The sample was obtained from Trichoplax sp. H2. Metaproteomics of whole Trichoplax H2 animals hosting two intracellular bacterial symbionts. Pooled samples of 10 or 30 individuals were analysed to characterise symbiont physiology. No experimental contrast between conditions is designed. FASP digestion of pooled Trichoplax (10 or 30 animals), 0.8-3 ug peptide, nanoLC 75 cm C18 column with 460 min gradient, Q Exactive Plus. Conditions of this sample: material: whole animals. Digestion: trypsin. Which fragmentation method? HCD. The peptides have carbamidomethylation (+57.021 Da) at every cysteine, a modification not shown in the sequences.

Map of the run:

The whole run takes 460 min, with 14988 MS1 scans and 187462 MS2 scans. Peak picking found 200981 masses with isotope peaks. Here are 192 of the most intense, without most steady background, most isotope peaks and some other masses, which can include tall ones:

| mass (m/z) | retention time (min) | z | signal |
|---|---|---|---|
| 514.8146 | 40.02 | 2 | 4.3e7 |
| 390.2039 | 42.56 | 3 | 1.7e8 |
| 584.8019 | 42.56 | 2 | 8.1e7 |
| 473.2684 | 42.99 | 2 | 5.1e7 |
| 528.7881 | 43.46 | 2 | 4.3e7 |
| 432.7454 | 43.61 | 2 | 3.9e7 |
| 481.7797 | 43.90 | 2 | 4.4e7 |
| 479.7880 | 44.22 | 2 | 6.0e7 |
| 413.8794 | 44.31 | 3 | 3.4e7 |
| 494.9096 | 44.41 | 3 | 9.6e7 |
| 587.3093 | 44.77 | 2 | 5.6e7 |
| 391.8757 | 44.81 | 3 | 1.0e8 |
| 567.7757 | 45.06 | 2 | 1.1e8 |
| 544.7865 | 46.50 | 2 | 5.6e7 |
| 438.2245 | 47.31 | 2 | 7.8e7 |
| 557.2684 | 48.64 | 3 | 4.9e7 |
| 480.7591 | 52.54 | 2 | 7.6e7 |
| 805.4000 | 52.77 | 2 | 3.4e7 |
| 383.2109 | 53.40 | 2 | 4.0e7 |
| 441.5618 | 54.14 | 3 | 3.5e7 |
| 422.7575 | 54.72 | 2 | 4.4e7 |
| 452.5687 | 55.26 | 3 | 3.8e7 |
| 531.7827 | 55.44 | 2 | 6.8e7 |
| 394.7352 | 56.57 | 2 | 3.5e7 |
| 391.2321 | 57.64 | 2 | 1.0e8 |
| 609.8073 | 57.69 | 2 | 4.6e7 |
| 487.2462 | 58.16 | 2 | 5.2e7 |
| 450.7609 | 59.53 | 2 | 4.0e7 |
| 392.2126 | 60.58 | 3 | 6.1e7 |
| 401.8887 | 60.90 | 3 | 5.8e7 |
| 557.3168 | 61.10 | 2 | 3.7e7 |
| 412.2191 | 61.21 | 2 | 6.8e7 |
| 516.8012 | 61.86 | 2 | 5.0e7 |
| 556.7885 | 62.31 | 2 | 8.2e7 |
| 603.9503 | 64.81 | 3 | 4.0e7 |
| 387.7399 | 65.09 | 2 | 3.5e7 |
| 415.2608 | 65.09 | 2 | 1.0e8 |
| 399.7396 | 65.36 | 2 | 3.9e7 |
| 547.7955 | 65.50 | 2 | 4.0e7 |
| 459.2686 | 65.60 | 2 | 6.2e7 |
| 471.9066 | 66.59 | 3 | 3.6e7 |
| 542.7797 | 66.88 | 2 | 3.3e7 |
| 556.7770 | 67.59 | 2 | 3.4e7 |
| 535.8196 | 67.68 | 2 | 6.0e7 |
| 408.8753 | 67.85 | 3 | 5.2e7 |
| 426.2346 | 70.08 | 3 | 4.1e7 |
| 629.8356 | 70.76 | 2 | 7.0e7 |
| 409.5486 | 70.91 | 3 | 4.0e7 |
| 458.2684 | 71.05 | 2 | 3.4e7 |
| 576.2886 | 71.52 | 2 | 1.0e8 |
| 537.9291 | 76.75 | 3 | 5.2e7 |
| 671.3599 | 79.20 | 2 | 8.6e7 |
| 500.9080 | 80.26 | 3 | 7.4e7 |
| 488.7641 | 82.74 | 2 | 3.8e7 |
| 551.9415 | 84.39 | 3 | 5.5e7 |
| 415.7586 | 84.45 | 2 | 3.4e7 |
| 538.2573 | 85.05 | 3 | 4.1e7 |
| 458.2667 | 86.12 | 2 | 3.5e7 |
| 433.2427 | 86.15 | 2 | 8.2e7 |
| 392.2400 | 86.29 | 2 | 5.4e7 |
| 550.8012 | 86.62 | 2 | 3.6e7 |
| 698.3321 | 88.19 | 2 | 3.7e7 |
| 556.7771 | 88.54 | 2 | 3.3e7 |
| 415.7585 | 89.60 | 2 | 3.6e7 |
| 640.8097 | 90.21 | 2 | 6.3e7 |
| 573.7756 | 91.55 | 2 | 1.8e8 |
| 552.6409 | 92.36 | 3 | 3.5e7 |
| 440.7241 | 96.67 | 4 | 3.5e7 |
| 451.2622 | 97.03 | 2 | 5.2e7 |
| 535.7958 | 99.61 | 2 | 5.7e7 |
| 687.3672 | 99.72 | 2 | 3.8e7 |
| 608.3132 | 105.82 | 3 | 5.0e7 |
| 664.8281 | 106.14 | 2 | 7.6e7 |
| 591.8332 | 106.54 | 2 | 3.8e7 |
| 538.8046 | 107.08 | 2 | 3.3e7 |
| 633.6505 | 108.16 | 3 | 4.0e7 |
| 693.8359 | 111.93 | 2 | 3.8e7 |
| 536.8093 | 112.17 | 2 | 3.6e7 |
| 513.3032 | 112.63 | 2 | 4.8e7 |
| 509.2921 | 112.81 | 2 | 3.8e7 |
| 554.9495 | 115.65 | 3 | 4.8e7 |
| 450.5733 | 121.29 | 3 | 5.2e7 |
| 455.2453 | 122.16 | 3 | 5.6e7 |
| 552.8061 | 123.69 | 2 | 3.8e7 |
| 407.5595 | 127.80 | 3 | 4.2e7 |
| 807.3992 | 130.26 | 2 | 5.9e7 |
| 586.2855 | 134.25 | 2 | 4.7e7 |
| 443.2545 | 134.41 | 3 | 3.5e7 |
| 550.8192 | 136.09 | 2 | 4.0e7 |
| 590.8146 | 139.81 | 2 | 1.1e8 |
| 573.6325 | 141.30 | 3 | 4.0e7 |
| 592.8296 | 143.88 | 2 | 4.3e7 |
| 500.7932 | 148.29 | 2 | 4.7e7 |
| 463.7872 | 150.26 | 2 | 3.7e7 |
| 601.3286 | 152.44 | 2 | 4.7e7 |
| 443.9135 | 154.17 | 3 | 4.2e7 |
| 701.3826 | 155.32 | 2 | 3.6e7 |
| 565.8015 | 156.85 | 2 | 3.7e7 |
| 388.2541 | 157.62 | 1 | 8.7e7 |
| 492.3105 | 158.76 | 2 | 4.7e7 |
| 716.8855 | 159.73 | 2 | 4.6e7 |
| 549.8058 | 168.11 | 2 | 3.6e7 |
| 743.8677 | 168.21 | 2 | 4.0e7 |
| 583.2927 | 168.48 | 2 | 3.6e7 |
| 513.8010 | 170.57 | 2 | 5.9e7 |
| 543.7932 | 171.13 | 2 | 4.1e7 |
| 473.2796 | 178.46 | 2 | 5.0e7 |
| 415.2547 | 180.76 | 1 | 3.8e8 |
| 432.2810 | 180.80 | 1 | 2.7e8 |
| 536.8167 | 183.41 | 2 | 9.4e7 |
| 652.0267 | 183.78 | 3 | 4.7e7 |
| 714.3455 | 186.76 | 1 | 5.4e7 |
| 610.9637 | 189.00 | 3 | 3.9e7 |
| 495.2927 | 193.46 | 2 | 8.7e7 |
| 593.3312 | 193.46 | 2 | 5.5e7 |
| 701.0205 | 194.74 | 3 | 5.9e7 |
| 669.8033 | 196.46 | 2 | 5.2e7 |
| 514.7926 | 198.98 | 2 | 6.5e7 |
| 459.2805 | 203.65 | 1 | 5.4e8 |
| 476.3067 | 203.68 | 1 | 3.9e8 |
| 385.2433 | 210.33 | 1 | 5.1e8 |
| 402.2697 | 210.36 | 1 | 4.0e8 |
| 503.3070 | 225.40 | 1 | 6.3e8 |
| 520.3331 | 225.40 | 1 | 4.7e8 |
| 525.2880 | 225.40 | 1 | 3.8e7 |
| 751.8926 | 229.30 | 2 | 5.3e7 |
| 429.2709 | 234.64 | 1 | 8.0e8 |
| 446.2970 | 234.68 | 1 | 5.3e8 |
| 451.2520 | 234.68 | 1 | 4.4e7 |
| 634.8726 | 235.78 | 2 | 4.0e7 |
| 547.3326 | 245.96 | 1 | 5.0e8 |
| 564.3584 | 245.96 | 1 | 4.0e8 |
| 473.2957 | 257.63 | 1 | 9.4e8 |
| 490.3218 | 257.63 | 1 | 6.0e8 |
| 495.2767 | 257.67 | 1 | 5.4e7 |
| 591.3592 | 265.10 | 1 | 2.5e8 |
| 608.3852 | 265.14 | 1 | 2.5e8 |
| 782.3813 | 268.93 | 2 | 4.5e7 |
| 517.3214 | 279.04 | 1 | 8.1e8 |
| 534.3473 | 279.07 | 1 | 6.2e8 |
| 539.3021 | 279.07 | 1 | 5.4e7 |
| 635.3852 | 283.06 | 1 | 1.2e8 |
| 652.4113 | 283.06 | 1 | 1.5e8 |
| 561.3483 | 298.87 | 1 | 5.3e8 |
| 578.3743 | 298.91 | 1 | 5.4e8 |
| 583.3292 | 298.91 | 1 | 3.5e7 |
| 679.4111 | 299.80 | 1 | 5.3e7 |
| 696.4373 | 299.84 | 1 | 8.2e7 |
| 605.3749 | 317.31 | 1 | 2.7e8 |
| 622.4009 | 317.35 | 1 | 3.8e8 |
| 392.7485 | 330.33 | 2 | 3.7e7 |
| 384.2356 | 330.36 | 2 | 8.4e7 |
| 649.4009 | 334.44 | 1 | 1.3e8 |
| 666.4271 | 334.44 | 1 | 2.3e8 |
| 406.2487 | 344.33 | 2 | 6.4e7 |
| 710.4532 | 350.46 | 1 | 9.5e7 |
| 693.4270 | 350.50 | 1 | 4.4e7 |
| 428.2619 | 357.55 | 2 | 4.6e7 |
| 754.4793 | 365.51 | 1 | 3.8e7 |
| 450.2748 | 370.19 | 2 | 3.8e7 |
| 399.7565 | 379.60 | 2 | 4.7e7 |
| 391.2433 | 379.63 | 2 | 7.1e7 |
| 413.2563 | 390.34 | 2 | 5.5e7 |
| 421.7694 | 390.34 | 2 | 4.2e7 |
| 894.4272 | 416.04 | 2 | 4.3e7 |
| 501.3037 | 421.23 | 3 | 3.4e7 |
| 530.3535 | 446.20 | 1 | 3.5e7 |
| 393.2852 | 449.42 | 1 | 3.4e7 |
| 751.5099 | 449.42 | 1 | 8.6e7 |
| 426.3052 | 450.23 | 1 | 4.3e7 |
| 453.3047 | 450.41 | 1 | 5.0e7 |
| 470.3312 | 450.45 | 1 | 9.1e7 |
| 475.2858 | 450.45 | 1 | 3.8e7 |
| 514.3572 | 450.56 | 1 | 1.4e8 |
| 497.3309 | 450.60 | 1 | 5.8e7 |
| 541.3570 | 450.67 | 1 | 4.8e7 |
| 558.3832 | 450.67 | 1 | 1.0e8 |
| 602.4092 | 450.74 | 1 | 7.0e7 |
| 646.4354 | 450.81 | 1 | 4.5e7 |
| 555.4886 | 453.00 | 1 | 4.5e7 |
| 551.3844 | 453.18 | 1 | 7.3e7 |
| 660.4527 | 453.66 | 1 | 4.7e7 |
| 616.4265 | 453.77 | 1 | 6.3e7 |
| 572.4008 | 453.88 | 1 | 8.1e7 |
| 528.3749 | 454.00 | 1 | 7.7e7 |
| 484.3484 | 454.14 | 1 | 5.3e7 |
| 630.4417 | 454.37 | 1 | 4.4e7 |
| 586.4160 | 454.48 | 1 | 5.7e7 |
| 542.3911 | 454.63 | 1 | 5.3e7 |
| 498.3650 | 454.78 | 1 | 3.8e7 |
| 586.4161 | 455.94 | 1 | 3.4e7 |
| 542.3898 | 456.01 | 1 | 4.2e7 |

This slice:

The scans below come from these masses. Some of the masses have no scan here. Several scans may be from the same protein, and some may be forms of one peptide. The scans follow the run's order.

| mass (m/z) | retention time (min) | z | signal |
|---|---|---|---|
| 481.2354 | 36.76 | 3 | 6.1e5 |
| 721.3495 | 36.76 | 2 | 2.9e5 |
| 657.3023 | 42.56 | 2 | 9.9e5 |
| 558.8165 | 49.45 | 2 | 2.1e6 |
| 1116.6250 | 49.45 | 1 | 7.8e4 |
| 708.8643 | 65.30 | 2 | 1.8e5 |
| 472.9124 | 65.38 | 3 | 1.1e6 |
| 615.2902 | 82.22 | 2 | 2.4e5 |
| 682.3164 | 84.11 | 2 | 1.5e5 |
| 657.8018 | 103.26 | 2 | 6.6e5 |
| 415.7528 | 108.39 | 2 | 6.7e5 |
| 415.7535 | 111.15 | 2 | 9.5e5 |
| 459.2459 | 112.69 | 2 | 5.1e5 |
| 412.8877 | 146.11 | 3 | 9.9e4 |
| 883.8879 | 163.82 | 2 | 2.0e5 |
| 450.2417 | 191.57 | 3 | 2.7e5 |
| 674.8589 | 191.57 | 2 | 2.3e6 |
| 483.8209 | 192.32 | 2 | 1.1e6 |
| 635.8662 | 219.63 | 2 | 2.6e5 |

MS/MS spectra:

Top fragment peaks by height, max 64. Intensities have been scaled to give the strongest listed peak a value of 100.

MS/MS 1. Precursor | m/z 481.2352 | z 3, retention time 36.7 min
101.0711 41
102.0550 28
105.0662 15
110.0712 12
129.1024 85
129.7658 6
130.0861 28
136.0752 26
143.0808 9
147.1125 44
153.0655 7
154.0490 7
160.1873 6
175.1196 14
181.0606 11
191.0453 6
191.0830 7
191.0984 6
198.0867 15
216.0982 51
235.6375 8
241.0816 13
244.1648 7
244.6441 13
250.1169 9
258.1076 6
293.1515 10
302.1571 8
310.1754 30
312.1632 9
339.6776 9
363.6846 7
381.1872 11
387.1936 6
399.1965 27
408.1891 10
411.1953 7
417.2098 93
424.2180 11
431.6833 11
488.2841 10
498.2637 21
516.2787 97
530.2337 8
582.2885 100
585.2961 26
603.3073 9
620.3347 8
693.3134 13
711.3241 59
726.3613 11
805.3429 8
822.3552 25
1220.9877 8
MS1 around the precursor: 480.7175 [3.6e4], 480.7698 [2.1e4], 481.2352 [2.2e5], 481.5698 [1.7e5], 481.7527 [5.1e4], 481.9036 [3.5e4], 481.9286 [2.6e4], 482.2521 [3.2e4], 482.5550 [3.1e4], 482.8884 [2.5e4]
Putative peptide: KGGSSVSQEGTNYK, probability 99%
Source protein: Septin (TRIADDRAFT_55770, B3RVT7, Trichoplax adhaerens)
Peak identities: 582.2885 y(5) | 516.2787 b(6) | 417.2098 b(5) | 129.1024 y(1)-H2O | 711.3241 y(6) | 216.0982 int(SQ) | 147.1125 y(1) | 101.0711 Imm-Q | 310.1754 y(2) | 102.0550 Imm-E | 130.0861 y(1)-NH3 | 399.1965 b(5)-H2O | 585.2961 b(7)-H2O | 136.0752 Imm-Y | 822.3552 y(7)-NH3 | 498.2637 b(6)-H2O | 198.0867 int(SQ-H2O) | 693.3134 y(6)-H2O | 424.2180 y(3) | 293.1515 y(2)-NH3 | 488.2841 a(6) | 603.3073 b(7) | 312.1632 b(4)-H2O | 302.1571 b(7)++ | 411.1953 y(7)-H2O++ | 258.1076 int(QE)

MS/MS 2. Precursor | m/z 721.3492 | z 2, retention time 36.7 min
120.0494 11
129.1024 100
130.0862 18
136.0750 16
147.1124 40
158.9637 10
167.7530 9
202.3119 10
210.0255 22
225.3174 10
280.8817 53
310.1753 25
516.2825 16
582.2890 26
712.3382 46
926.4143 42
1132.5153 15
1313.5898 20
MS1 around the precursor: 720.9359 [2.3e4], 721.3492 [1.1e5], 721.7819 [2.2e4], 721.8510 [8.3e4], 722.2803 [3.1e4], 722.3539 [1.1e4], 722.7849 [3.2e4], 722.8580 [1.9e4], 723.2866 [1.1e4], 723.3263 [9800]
The same neutral mass as scan 1, at another charge and at about the same time. Recurring here: scan 1's b(6), y(1), y(2) and y(5).
Putative peptide: KGGSSVSQEGTNYK, probability 90%
Source protein: Septin (TRIADDRAFT_55770, B3RVT7, Trichoplax adhaerens)
Peak identities: 129.1024 y(1)-H2O | 712.3382 precursor-H2O++ | 926.4143 y(8) | 147.1124 y(1) | 582.2890 y(5) | 310.1753 y(2) | 1313.5898 y(13) | 130.0862 y(1)-NH3 | 516.2825 b(6) | 136.0750 Imm-Y | 1132.5153 b(12)

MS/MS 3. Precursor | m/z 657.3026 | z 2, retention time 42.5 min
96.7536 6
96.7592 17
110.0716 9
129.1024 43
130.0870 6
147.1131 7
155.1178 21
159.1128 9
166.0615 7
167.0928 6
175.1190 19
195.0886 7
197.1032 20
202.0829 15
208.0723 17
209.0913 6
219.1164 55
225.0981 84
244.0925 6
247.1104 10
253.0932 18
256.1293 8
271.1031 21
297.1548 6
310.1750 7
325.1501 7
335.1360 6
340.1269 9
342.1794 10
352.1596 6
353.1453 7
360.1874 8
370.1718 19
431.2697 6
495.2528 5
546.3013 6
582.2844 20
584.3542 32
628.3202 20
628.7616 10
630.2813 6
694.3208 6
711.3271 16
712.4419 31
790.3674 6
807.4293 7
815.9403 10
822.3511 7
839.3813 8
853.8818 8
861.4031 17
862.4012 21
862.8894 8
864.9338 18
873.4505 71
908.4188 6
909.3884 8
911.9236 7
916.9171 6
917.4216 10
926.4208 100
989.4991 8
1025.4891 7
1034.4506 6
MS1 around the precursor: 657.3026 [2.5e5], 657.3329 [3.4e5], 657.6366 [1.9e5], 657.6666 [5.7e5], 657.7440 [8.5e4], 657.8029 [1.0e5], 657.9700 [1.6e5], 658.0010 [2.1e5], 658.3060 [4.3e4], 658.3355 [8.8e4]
Relative to scan 1, this peptide measures about 128.09 Da lighter. The peaks in common include scan 1's y(1), y(2), y(5) and y(6).
Putative peptide: GGSSVSQEGTNYK, probability 99%
Source protein: Septin (TRIADDRAFT_55770, B3RVT7, Trichoplax adhaerens)
Peak identities: 926.4208 y(8) | 129.1024 y(1)-H2O | 271.1031 b(4)-H2O | 582.2844 y(5) | 370.1718 b(5)-H2O | 711.3271 y(6) | 202.0829 b(3) | 839.3813 y(7) | 909.3884 y(8)-NH3 | 1025.4891 y(9) | 147.1131 y(1) | 822.3511 y(7)-NH3 | 310.1750 y(2) | 130.0870 y(1)-NH3 | 908.4188 y(8)-H2O
Apparently also in the isolation window: M(+15.99)VNEAEQYKAEDDKQR (3+), giving 175.1190 y(1) | 247.1104 b(2) | 431.2697 y(3) | 546.3013 y(4) | 790.3674 y(6) | 861.4031 y(7) | 989.4991 y(8)

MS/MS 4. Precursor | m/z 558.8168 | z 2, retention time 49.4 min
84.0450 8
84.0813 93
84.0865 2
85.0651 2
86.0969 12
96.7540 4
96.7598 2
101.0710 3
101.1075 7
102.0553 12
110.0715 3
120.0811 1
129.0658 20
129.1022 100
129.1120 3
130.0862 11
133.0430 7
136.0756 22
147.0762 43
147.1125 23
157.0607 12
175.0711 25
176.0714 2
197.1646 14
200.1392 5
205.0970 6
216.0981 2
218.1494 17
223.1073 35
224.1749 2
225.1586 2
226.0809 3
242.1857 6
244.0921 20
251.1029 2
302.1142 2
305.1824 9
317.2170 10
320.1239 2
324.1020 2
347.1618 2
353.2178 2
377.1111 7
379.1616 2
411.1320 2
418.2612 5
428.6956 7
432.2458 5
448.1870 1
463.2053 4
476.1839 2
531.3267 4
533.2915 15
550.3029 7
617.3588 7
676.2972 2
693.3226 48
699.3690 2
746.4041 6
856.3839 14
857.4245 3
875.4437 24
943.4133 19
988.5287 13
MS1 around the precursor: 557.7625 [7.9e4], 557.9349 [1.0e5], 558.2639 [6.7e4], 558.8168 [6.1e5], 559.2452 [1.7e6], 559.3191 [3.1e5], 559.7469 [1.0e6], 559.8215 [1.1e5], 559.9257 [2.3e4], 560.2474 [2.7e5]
Putative peptide: KIEEAQLSAK, probability 99%
Source protein: Septin (TRIADDRAFT_55770, B3RVT7, Trichoplax adhaerens)
Peak identities: 129.1022 y(1)-H2O | 84.0813 Imm-K-NH3 | 875.4437 y(8) | 147.1125 y(1) | 218.1494 y(2) | 988.5287 y(9) | 102.0553 Imm-E | 86.0969 Imm-L/I | 130.0862 y(1)-NH3 | 305.1824 y(3) | 84.0450 Imm-E-H2O | 617.3588 y(6) | 101.1075 a(1) | 550.3029 precursor-NH3++ | 242.1857 b(2) | 746.4041 y(7) | 418.2612 y(4) | 200.1392 y(2)-H2O | 101.0710 Imm-Q | 857.4245 y(8)-H2O | 353.2178 b(3)-H2O | 699.3690 b(6) | 225.1586 b(2)-NH3 | 224.1749 b(2)-H2O
Apparently also in the isolation window: SSSYCTDVAK (2+), giving 175.0711 b(2) | 317.2170 y(3) | 432.2458 y(4) | 533.2915 y(5) | 693.3226 y(6) | 856.3839 y(7) | 943.4133 y(8)

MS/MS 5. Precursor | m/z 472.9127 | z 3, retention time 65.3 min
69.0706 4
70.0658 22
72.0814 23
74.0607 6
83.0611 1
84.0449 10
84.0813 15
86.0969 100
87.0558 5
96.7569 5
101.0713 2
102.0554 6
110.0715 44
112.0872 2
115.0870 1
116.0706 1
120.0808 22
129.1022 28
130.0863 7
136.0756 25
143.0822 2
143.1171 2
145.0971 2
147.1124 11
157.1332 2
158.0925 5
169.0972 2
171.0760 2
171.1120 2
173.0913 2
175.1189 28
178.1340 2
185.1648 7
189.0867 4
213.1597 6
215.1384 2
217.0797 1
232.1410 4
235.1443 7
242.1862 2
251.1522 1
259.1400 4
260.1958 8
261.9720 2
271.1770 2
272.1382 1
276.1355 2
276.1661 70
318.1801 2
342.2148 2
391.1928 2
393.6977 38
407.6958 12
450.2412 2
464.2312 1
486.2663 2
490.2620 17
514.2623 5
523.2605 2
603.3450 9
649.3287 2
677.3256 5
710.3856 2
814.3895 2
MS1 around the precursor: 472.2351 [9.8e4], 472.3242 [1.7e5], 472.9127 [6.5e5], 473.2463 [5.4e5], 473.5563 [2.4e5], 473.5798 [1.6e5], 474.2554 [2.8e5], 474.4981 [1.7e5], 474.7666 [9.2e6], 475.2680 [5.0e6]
Putative peptide: IDREYHIVDTR, probability 99%
Source protein: Septin (TRIADDRAFT_55770, B3RVT7, Trichoplax adhaerens)
Peak identities: 86.0969 Imm-L/I | 276.1661 y(2) | 110.0715 Imm-H | 175.1189 y(1) | 136.0756 Imm-Y | 72.0814 Imm-V | 490.2620 y(4) | 407.6958 b(6)++ | 84.0449 Imm-E-H2O | 603.3450 y(5) | 185.1648 int(IV-CO) | 213.1597 int(IV) | 74.0607 Imm-T | 102.0554 Imm-E | 158.0925 y(1)-NH3 | 514.2623 b(4) | 677.3256 b(5) | 189.0867 int(DT-CO) | 259.1400 y(2)-NH3 | 112.0872 Imm-R-NH3 | 391.1928 y(3) | 814.3895 b(6) | 649.3287 a(5) | 486.2663 a(4) | 251.1522 int(HI) | 217.0797 int(DT)

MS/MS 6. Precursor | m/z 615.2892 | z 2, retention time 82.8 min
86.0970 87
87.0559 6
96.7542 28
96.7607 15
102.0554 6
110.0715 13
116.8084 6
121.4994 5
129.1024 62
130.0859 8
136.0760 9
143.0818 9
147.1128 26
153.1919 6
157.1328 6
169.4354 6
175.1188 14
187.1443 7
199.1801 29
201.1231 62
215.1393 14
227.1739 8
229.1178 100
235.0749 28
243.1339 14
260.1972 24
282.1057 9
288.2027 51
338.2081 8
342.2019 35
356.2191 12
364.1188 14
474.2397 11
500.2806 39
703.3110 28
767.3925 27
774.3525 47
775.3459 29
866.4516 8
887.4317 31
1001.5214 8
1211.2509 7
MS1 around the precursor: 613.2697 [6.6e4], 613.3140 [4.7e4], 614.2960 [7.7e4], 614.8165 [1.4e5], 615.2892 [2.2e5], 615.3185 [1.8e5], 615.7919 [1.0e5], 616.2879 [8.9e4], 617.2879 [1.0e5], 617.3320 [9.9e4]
Putative peptide: M(+15.99)SEVYDTQIK, probability 99%
Source protein: Septin (TRIADDRAFT_55770, B3RVT7, Trichoplax adhaerens)
Peak identities: 86.0970 Imm-L/I | 129.1024 y(1)-H2O | 235.0749 b(2) | 767.3925 y(6) | 147.1128 y(1) | 260.1972 y(2) | 364.1188 b(3) | 136.0760 Imm-Y | 130.0859 y(1)-NH3 | 102.0554 Imm-E
Apparently also in the isolation window: VEIIANDQGNR (2+), giving 175.1188 y(1) | 229.1178 b(2) | 342.2019 b(3) | 474.2397 y(4) | 703.3110 y(6) | 774.3525 y(7) | 887.4317 y(8)

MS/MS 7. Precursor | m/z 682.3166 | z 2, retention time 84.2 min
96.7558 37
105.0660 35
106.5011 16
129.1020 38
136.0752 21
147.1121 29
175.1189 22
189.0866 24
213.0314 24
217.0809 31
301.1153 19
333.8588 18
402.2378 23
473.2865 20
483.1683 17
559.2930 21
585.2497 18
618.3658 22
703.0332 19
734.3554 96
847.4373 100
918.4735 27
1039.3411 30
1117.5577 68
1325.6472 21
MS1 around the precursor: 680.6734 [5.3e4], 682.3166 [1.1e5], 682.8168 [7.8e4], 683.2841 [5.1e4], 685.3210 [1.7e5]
Putative peptide: SEDNAICTAGVAR, probability 99%
Source protein: WD repeat-containing protein 19 (TRIADDRAFT_32674, B3SBC2, Trichoplax adhaerens)
Peak identities: 847.4373 y(8) | 734.3554 y(7) | 217.0809 b(2) | 918.4735 y(9) | 189.0866 a(2) | 402.2378 y(4) | 175.1189 y(1) | 473.2865 y(5)

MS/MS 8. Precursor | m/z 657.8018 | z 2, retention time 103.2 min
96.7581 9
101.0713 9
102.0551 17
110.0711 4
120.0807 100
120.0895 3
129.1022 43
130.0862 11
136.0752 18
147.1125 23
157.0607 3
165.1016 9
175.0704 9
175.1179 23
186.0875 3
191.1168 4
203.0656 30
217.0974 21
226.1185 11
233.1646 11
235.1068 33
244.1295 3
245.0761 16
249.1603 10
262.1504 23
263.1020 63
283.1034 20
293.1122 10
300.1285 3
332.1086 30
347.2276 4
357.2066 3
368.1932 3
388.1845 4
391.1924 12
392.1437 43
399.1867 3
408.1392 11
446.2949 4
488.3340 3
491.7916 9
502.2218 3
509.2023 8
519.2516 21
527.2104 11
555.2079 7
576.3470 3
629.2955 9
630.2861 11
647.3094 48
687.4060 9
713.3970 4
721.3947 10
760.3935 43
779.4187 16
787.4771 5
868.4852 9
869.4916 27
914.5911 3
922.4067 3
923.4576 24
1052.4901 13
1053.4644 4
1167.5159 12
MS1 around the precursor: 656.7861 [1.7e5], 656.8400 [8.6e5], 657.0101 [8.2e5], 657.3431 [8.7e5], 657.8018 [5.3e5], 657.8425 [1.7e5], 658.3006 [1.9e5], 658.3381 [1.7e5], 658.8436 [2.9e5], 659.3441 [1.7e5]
Putative peptide: FDEYIQQESR, probability 99%
Source protein: Septin (TRIADDRAFT_55770, B3RVT7, Trichoplax adhaerens)
Peak identities: 120.0807 Imm-F | 263.1020 b(2) | 647.3094 y(5) | 392.1437 b(3) | 760.3935 y(6) | 235.1068 a(2) | 923.4576 y(7) | 175.1179 y(1) | 262.1504 y(2) | 519.2516 y(4) | 136.0752 Imm-Y | 102.0551 Imm-E | 245.0761 int(DE) | 1052.4901 y(8) | 391.1924 y(3) | 1167.5159 y(9) | 630.2861 y(5)-NH3 | 408.1392 int(DEY) | 527.2104 a(4) | 293.1122 int(EY) | 101.0713 Imm-Q | 629.2955 y(5)-H2O | 555.2079 b(4) | 502.2218 y(4)-NH3

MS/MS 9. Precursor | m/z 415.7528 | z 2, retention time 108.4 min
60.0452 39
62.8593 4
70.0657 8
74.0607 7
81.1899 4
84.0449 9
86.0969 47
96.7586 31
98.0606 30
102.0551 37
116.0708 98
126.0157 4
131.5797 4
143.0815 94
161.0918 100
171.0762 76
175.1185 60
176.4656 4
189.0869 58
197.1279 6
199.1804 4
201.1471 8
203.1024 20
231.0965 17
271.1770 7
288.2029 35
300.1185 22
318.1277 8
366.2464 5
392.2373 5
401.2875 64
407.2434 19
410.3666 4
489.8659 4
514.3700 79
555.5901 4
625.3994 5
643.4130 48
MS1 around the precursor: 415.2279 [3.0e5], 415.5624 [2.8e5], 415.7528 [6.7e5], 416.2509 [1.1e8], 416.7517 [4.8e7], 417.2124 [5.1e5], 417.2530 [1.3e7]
Putative peptide: AARMLIR, probability 90%
Source protein: WD repeat-containing protein 19 (TRIADDRAFT_32674, B3SBC2, Trichoplax adhaerens)
Peak identities: 143.0815 b(2) | 401.2875 y(3) | 175.1185 y(1) | 86.0969 Imm-L/I | 288.2029 y(2) | 407.2434 precursor-NH3++ | 271.1770 y(2)-NH3

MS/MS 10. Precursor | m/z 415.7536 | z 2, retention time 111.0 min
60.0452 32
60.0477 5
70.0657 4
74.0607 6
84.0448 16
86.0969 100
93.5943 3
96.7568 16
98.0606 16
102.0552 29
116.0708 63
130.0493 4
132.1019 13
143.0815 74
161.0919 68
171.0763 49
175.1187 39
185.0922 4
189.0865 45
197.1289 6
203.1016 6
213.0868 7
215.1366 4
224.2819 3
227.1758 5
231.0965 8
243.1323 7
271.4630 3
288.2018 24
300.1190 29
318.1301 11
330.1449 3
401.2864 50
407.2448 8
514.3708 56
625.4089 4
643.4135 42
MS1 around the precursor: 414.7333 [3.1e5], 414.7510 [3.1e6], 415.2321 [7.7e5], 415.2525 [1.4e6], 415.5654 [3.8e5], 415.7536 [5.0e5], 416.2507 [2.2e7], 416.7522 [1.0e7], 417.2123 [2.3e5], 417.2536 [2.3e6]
Same precursor as scan 9, but 3 min later. Shared peaks include scan 9's b(2), y(1), y(2) and y(3).
Putative peptide: AARMLIR, probability 90%
Source protein: WD repeat-containing protein 19 (TRIADDRAFT_32674, B3SBC2, Trichoplax adhaerens)
Peak identities: 86.0969 Imm-L/I | 143.0815 b(2) | 401.2864 y(3) | 175.1187 y(1) | 288.2018 y(2) | 407.2448 precursor-NH3++

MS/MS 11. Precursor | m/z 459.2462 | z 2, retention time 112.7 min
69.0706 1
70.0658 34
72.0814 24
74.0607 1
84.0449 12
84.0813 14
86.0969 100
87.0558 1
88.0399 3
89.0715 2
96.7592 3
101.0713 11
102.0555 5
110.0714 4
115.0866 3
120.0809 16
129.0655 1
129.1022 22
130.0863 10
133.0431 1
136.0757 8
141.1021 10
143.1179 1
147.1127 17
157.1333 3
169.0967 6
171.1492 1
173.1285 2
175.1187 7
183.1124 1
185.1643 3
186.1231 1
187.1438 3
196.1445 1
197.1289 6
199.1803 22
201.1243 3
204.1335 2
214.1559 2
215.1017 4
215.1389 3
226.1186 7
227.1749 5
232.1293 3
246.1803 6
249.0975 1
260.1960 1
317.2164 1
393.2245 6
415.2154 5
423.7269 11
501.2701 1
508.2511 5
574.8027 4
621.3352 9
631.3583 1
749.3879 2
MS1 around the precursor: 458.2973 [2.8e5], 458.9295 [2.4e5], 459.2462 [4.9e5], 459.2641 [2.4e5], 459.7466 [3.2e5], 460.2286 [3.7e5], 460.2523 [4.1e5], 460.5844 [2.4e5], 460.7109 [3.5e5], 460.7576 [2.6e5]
Putative peptide: APQIDFAR, probability 99%
Source protein: Uncharacterized protein (TRIADDRAFT_12696, B3S5W1, Trichoplax adhaerens)
Peak identities: 86.0969 Imm-L/I | 70.0658 Imm-P | 120.0809 Imm-F | 84.0449 Imm-Q-NH3 | 423.7269 y(7)++ | 101.0713 Imm-Q | 141.1021 a(2) | 621.3352 y(5) | 175.1187 y(1) | 226.1186 int(PQ) | 393.2245 y(3) | 169.0967 b(2) | 508.2511 y(4) | 415.2154 y(7)-NH3++ | 88.0399 Imm-D | 749.3879 y(6)

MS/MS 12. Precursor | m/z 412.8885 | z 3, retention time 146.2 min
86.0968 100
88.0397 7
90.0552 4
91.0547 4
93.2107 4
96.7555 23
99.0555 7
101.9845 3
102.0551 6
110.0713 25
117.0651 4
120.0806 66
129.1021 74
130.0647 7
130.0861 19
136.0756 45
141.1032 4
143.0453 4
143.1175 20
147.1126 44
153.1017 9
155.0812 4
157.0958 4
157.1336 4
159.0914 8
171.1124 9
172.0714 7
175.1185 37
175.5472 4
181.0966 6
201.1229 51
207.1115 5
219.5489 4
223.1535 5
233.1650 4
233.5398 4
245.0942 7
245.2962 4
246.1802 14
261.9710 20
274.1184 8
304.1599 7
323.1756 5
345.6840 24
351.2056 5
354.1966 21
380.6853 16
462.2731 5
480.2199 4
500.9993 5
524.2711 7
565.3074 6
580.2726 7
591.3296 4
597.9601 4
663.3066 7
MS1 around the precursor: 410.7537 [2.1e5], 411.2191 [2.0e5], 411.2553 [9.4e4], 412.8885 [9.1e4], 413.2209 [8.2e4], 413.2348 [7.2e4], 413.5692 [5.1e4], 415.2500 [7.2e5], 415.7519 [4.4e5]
Putative peptide: no peptide assigned

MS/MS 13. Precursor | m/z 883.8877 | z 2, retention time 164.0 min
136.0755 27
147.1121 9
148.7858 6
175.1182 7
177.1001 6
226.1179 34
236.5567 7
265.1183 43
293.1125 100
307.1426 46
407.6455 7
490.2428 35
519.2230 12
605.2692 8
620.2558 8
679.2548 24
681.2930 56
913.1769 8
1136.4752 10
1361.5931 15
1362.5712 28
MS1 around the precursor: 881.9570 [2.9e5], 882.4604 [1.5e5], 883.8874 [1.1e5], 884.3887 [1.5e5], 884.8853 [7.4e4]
Putative peptide: YELPQTQLDCPDCK, probability 99%
Source protein: WD repeat-containing protein 19 (TRIADDRAFT_32674, B3SBC2, Trichoplax adhaerens)
Peak identities: 293.1125 b(2) | 681.2930 y(11)++ | 307.1426 y(2) | 265.1183 a(2) | 226.1179 int(PQ) | 136.0755 Imm-Y | 679.2548 y(5) | 1361.5931 y(11) | 519.2230 y(4) | 1136.4752 y(9) | 147.1121 y(1)

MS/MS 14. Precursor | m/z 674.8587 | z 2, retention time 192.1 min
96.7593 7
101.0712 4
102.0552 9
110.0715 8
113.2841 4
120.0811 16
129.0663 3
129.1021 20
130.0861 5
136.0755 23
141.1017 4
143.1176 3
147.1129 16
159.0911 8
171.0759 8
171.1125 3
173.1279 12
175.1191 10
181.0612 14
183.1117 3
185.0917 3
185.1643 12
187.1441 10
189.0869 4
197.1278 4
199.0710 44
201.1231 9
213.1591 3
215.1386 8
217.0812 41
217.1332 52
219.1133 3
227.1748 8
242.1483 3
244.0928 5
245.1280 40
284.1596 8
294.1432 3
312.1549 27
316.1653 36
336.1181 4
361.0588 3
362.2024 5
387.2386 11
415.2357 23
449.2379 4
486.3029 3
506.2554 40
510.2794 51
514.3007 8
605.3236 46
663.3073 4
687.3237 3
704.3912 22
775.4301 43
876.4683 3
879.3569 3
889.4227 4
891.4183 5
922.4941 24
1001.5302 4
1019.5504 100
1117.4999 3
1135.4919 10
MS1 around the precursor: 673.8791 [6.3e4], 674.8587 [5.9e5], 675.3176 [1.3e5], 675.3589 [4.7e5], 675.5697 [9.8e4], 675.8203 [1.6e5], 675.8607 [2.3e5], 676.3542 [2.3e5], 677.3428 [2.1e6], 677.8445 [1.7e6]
Putative peptide: ESIPFAVVGSNTK, probability 99%
Source protein: Septin (TRIADDRAFT_55770, B3RVT7, Trichoplax adhaerens)
Peak identities: 1019.5504 y(10) | 217.1332 int(PF-CO) | 510.2794 y(10)++ | 605.3236 y(6) | 199.0710 b(2)-H2O | 775.4301 y(8) | 217.0812 b(2) | 245.1280 int(PF) | 506.2554 y(5) | 316.1653 int(PFA) | 312.1549 b(3)-H2O | 922.4941 y(9) | 415.2357 int(PFAV) | 704.3912 y(7) | 129.1021 y(1)-H2O | 120.0811 Imm-F | 147.1129 y(1) | 173.1279 int(SI-CO) | 102.0552 a(1) | 201.1231 int(SI) | 514.3007 int(PFAVV) | 130.0861 y(1)-NH3 | 362.2024 y(3) | 1001.5302 y(10)-H2O | 449.2379 y(4) | 189.0869 a(2) | 143.1176 int(AV-CO) | 183.1117 int(SI-H2O) | 219.1133 int(FA) | 171.1125 int(AV)

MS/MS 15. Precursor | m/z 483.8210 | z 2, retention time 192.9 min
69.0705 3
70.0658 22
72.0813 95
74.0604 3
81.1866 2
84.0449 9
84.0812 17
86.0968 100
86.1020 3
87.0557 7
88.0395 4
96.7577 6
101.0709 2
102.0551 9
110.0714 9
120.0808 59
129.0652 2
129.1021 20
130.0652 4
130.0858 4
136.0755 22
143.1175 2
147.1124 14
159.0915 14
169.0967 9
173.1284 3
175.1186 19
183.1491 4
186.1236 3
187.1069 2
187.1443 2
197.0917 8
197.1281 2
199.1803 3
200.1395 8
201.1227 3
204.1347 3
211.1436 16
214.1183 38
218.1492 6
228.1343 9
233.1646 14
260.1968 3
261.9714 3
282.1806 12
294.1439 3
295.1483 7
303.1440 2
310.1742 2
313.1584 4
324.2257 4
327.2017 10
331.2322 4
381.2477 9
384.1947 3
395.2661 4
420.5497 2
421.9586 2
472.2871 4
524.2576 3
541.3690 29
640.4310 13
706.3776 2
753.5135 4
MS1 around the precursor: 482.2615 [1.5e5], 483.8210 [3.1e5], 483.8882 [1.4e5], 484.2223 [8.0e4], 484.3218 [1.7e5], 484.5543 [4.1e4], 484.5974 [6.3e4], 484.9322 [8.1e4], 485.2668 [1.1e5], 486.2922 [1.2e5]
Putative peptide: VNIVPIIAK, probability 99%
Source protein: Septin (TRIADDRAFT_55770, B3RVT7, Trichoplax adhaerens)
Peak identities: 86.0968 Imm-L/I | 72.0813 Imm-V | 214.1183 b(2) | 541.3690 y(5) | 70.0658 Imm-P | 129.1021 y(1)-H2O | 84.0812 Imm-K-NH3 | 211.1436 int(PI) | 147.1124 y(1) | 640.4310 y(6) | 327.2017 b(3) | 228.1343 int(NI) | 197.0917 b(2)-NH3 | 200.1395 y(2)-H2O | 87.0557 Imm-N | 218.1492 y(2) | 331.2322 y(3) | 130.0858 y(1)-NH3 | 324.2257 int(PII) | 183.1491 int(PI-CO) | 753.5135 y(7) | 395.2661 int(PIIA) | 201.1227 y(2)-NH3 | 186.1236 a(2) | 310.1742 b(3)-NH3 | 197.1281 int(VP)

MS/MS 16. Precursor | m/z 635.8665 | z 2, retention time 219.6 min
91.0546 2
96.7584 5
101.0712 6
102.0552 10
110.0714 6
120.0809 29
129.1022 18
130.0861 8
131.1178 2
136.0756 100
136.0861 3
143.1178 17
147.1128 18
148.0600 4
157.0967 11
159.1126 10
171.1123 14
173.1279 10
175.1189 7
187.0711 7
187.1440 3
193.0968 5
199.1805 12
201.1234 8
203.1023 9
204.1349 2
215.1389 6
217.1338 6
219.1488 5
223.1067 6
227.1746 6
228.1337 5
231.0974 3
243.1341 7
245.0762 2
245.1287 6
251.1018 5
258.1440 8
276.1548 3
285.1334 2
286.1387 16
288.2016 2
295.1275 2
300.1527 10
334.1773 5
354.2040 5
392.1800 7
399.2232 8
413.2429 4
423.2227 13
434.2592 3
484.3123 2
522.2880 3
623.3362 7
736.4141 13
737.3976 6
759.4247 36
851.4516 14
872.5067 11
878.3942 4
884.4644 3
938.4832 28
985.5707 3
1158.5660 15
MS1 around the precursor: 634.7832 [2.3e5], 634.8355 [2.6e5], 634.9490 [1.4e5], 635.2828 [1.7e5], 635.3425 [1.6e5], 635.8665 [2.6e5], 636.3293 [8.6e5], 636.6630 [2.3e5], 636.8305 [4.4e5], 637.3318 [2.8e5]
Putative peptide: VGELLPEVSSLK, probability 99%
Source protein: WD repeat-containing protein 19 (TRIADDRAFT_32674, B3SBC2, Trichoplax adhaerens)
Peak identities: 759.4247 y(7) | 129.1022 a(2) | 147.1128 y(1) | 286.1387 b(3) | 872.5067 y(8) | 157.0967 b(2) | 102.0552 Imm-E | 300.1527 int(GEL) | 130.0861 y(1)-NH3 | 258.1440 a(3) | 399.2232 b(4) | 434.2592 y(4)

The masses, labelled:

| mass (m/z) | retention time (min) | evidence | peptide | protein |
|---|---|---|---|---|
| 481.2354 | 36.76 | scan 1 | KGGSSVSQEGTNYK | Septin (B3RVT7) |
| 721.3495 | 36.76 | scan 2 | KGGSSVSQEGTNYK | Septin (B3RVT7) |
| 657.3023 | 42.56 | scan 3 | GGSSVSQEGTNYK | Septin (B3RVT7) |
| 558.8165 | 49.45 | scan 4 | KIEEAQLSAK | Septin (B3RVT7) |
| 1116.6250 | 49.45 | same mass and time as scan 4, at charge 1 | KIEEAQLSAK | Septin (B3RVT7) |
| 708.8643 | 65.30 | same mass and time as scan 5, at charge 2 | IDREYHIVDTR | Septin (B3RVT7) |
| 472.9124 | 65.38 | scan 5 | IDREYHIVDTR | Septin (B3RVT7) |
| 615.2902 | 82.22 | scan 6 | M(+15.99)SEVYDTQIK | Septin (B3RVT7) |
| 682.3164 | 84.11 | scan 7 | SEDNAICTAGVAR | WD repeat-containing protein 19 (B3SBC2) |
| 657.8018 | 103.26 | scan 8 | FDEYIQQESR | Septin (B3RVT7) |
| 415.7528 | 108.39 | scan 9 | AARMLIR | WD repeat-containing protein 19 (B3SBC2) |
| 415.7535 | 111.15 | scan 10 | AARMLIR | WD repeat-containing protein 19 (B3SBC2) |
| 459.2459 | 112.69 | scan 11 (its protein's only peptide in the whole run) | APQIDFAR | Uncharacterized protein (B3S5W1) (rests on one peptide) |
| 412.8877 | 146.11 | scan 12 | unknown | - |
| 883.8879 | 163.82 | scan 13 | YELPQTQLDCPDCK | WD repeat-containing protein 19 (B3SBC2) |
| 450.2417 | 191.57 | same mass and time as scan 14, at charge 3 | ESIPFAVVGSNTK | Septin (B3RVT7) |
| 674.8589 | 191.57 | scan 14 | ESIPFAVVGSNTK | Septin (B3RVT7) |
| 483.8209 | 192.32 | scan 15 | VNIVPIIAK | Septin (B3RVT7) |
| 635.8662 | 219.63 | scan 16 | VGELLPEVSSLK | WD repeat-containing protein 19 (B3SBC2) |

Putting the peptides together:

- Scans 1, 2, 3, 4, 5, 6, 8, 14 and 15: 8 peptides of Septin (TRIADDRAFT_55770, B3RVT7, Trichoplax adhaerens). These scans cover residues 138-158, 188-196, 245-257, 317-330, 351-360 and 411-420 of its 456 residues.
- Scans 7, 9, 10, 13 and 16: 4 peptides of WD repeat-containing protein 19 (TRIADDRAFT_32674, B3SBC2, Trichoplax adhaerens). These scans cover residues 809-821, 887-898, 1174-1180 and 1260-1273 of its 1344 residues.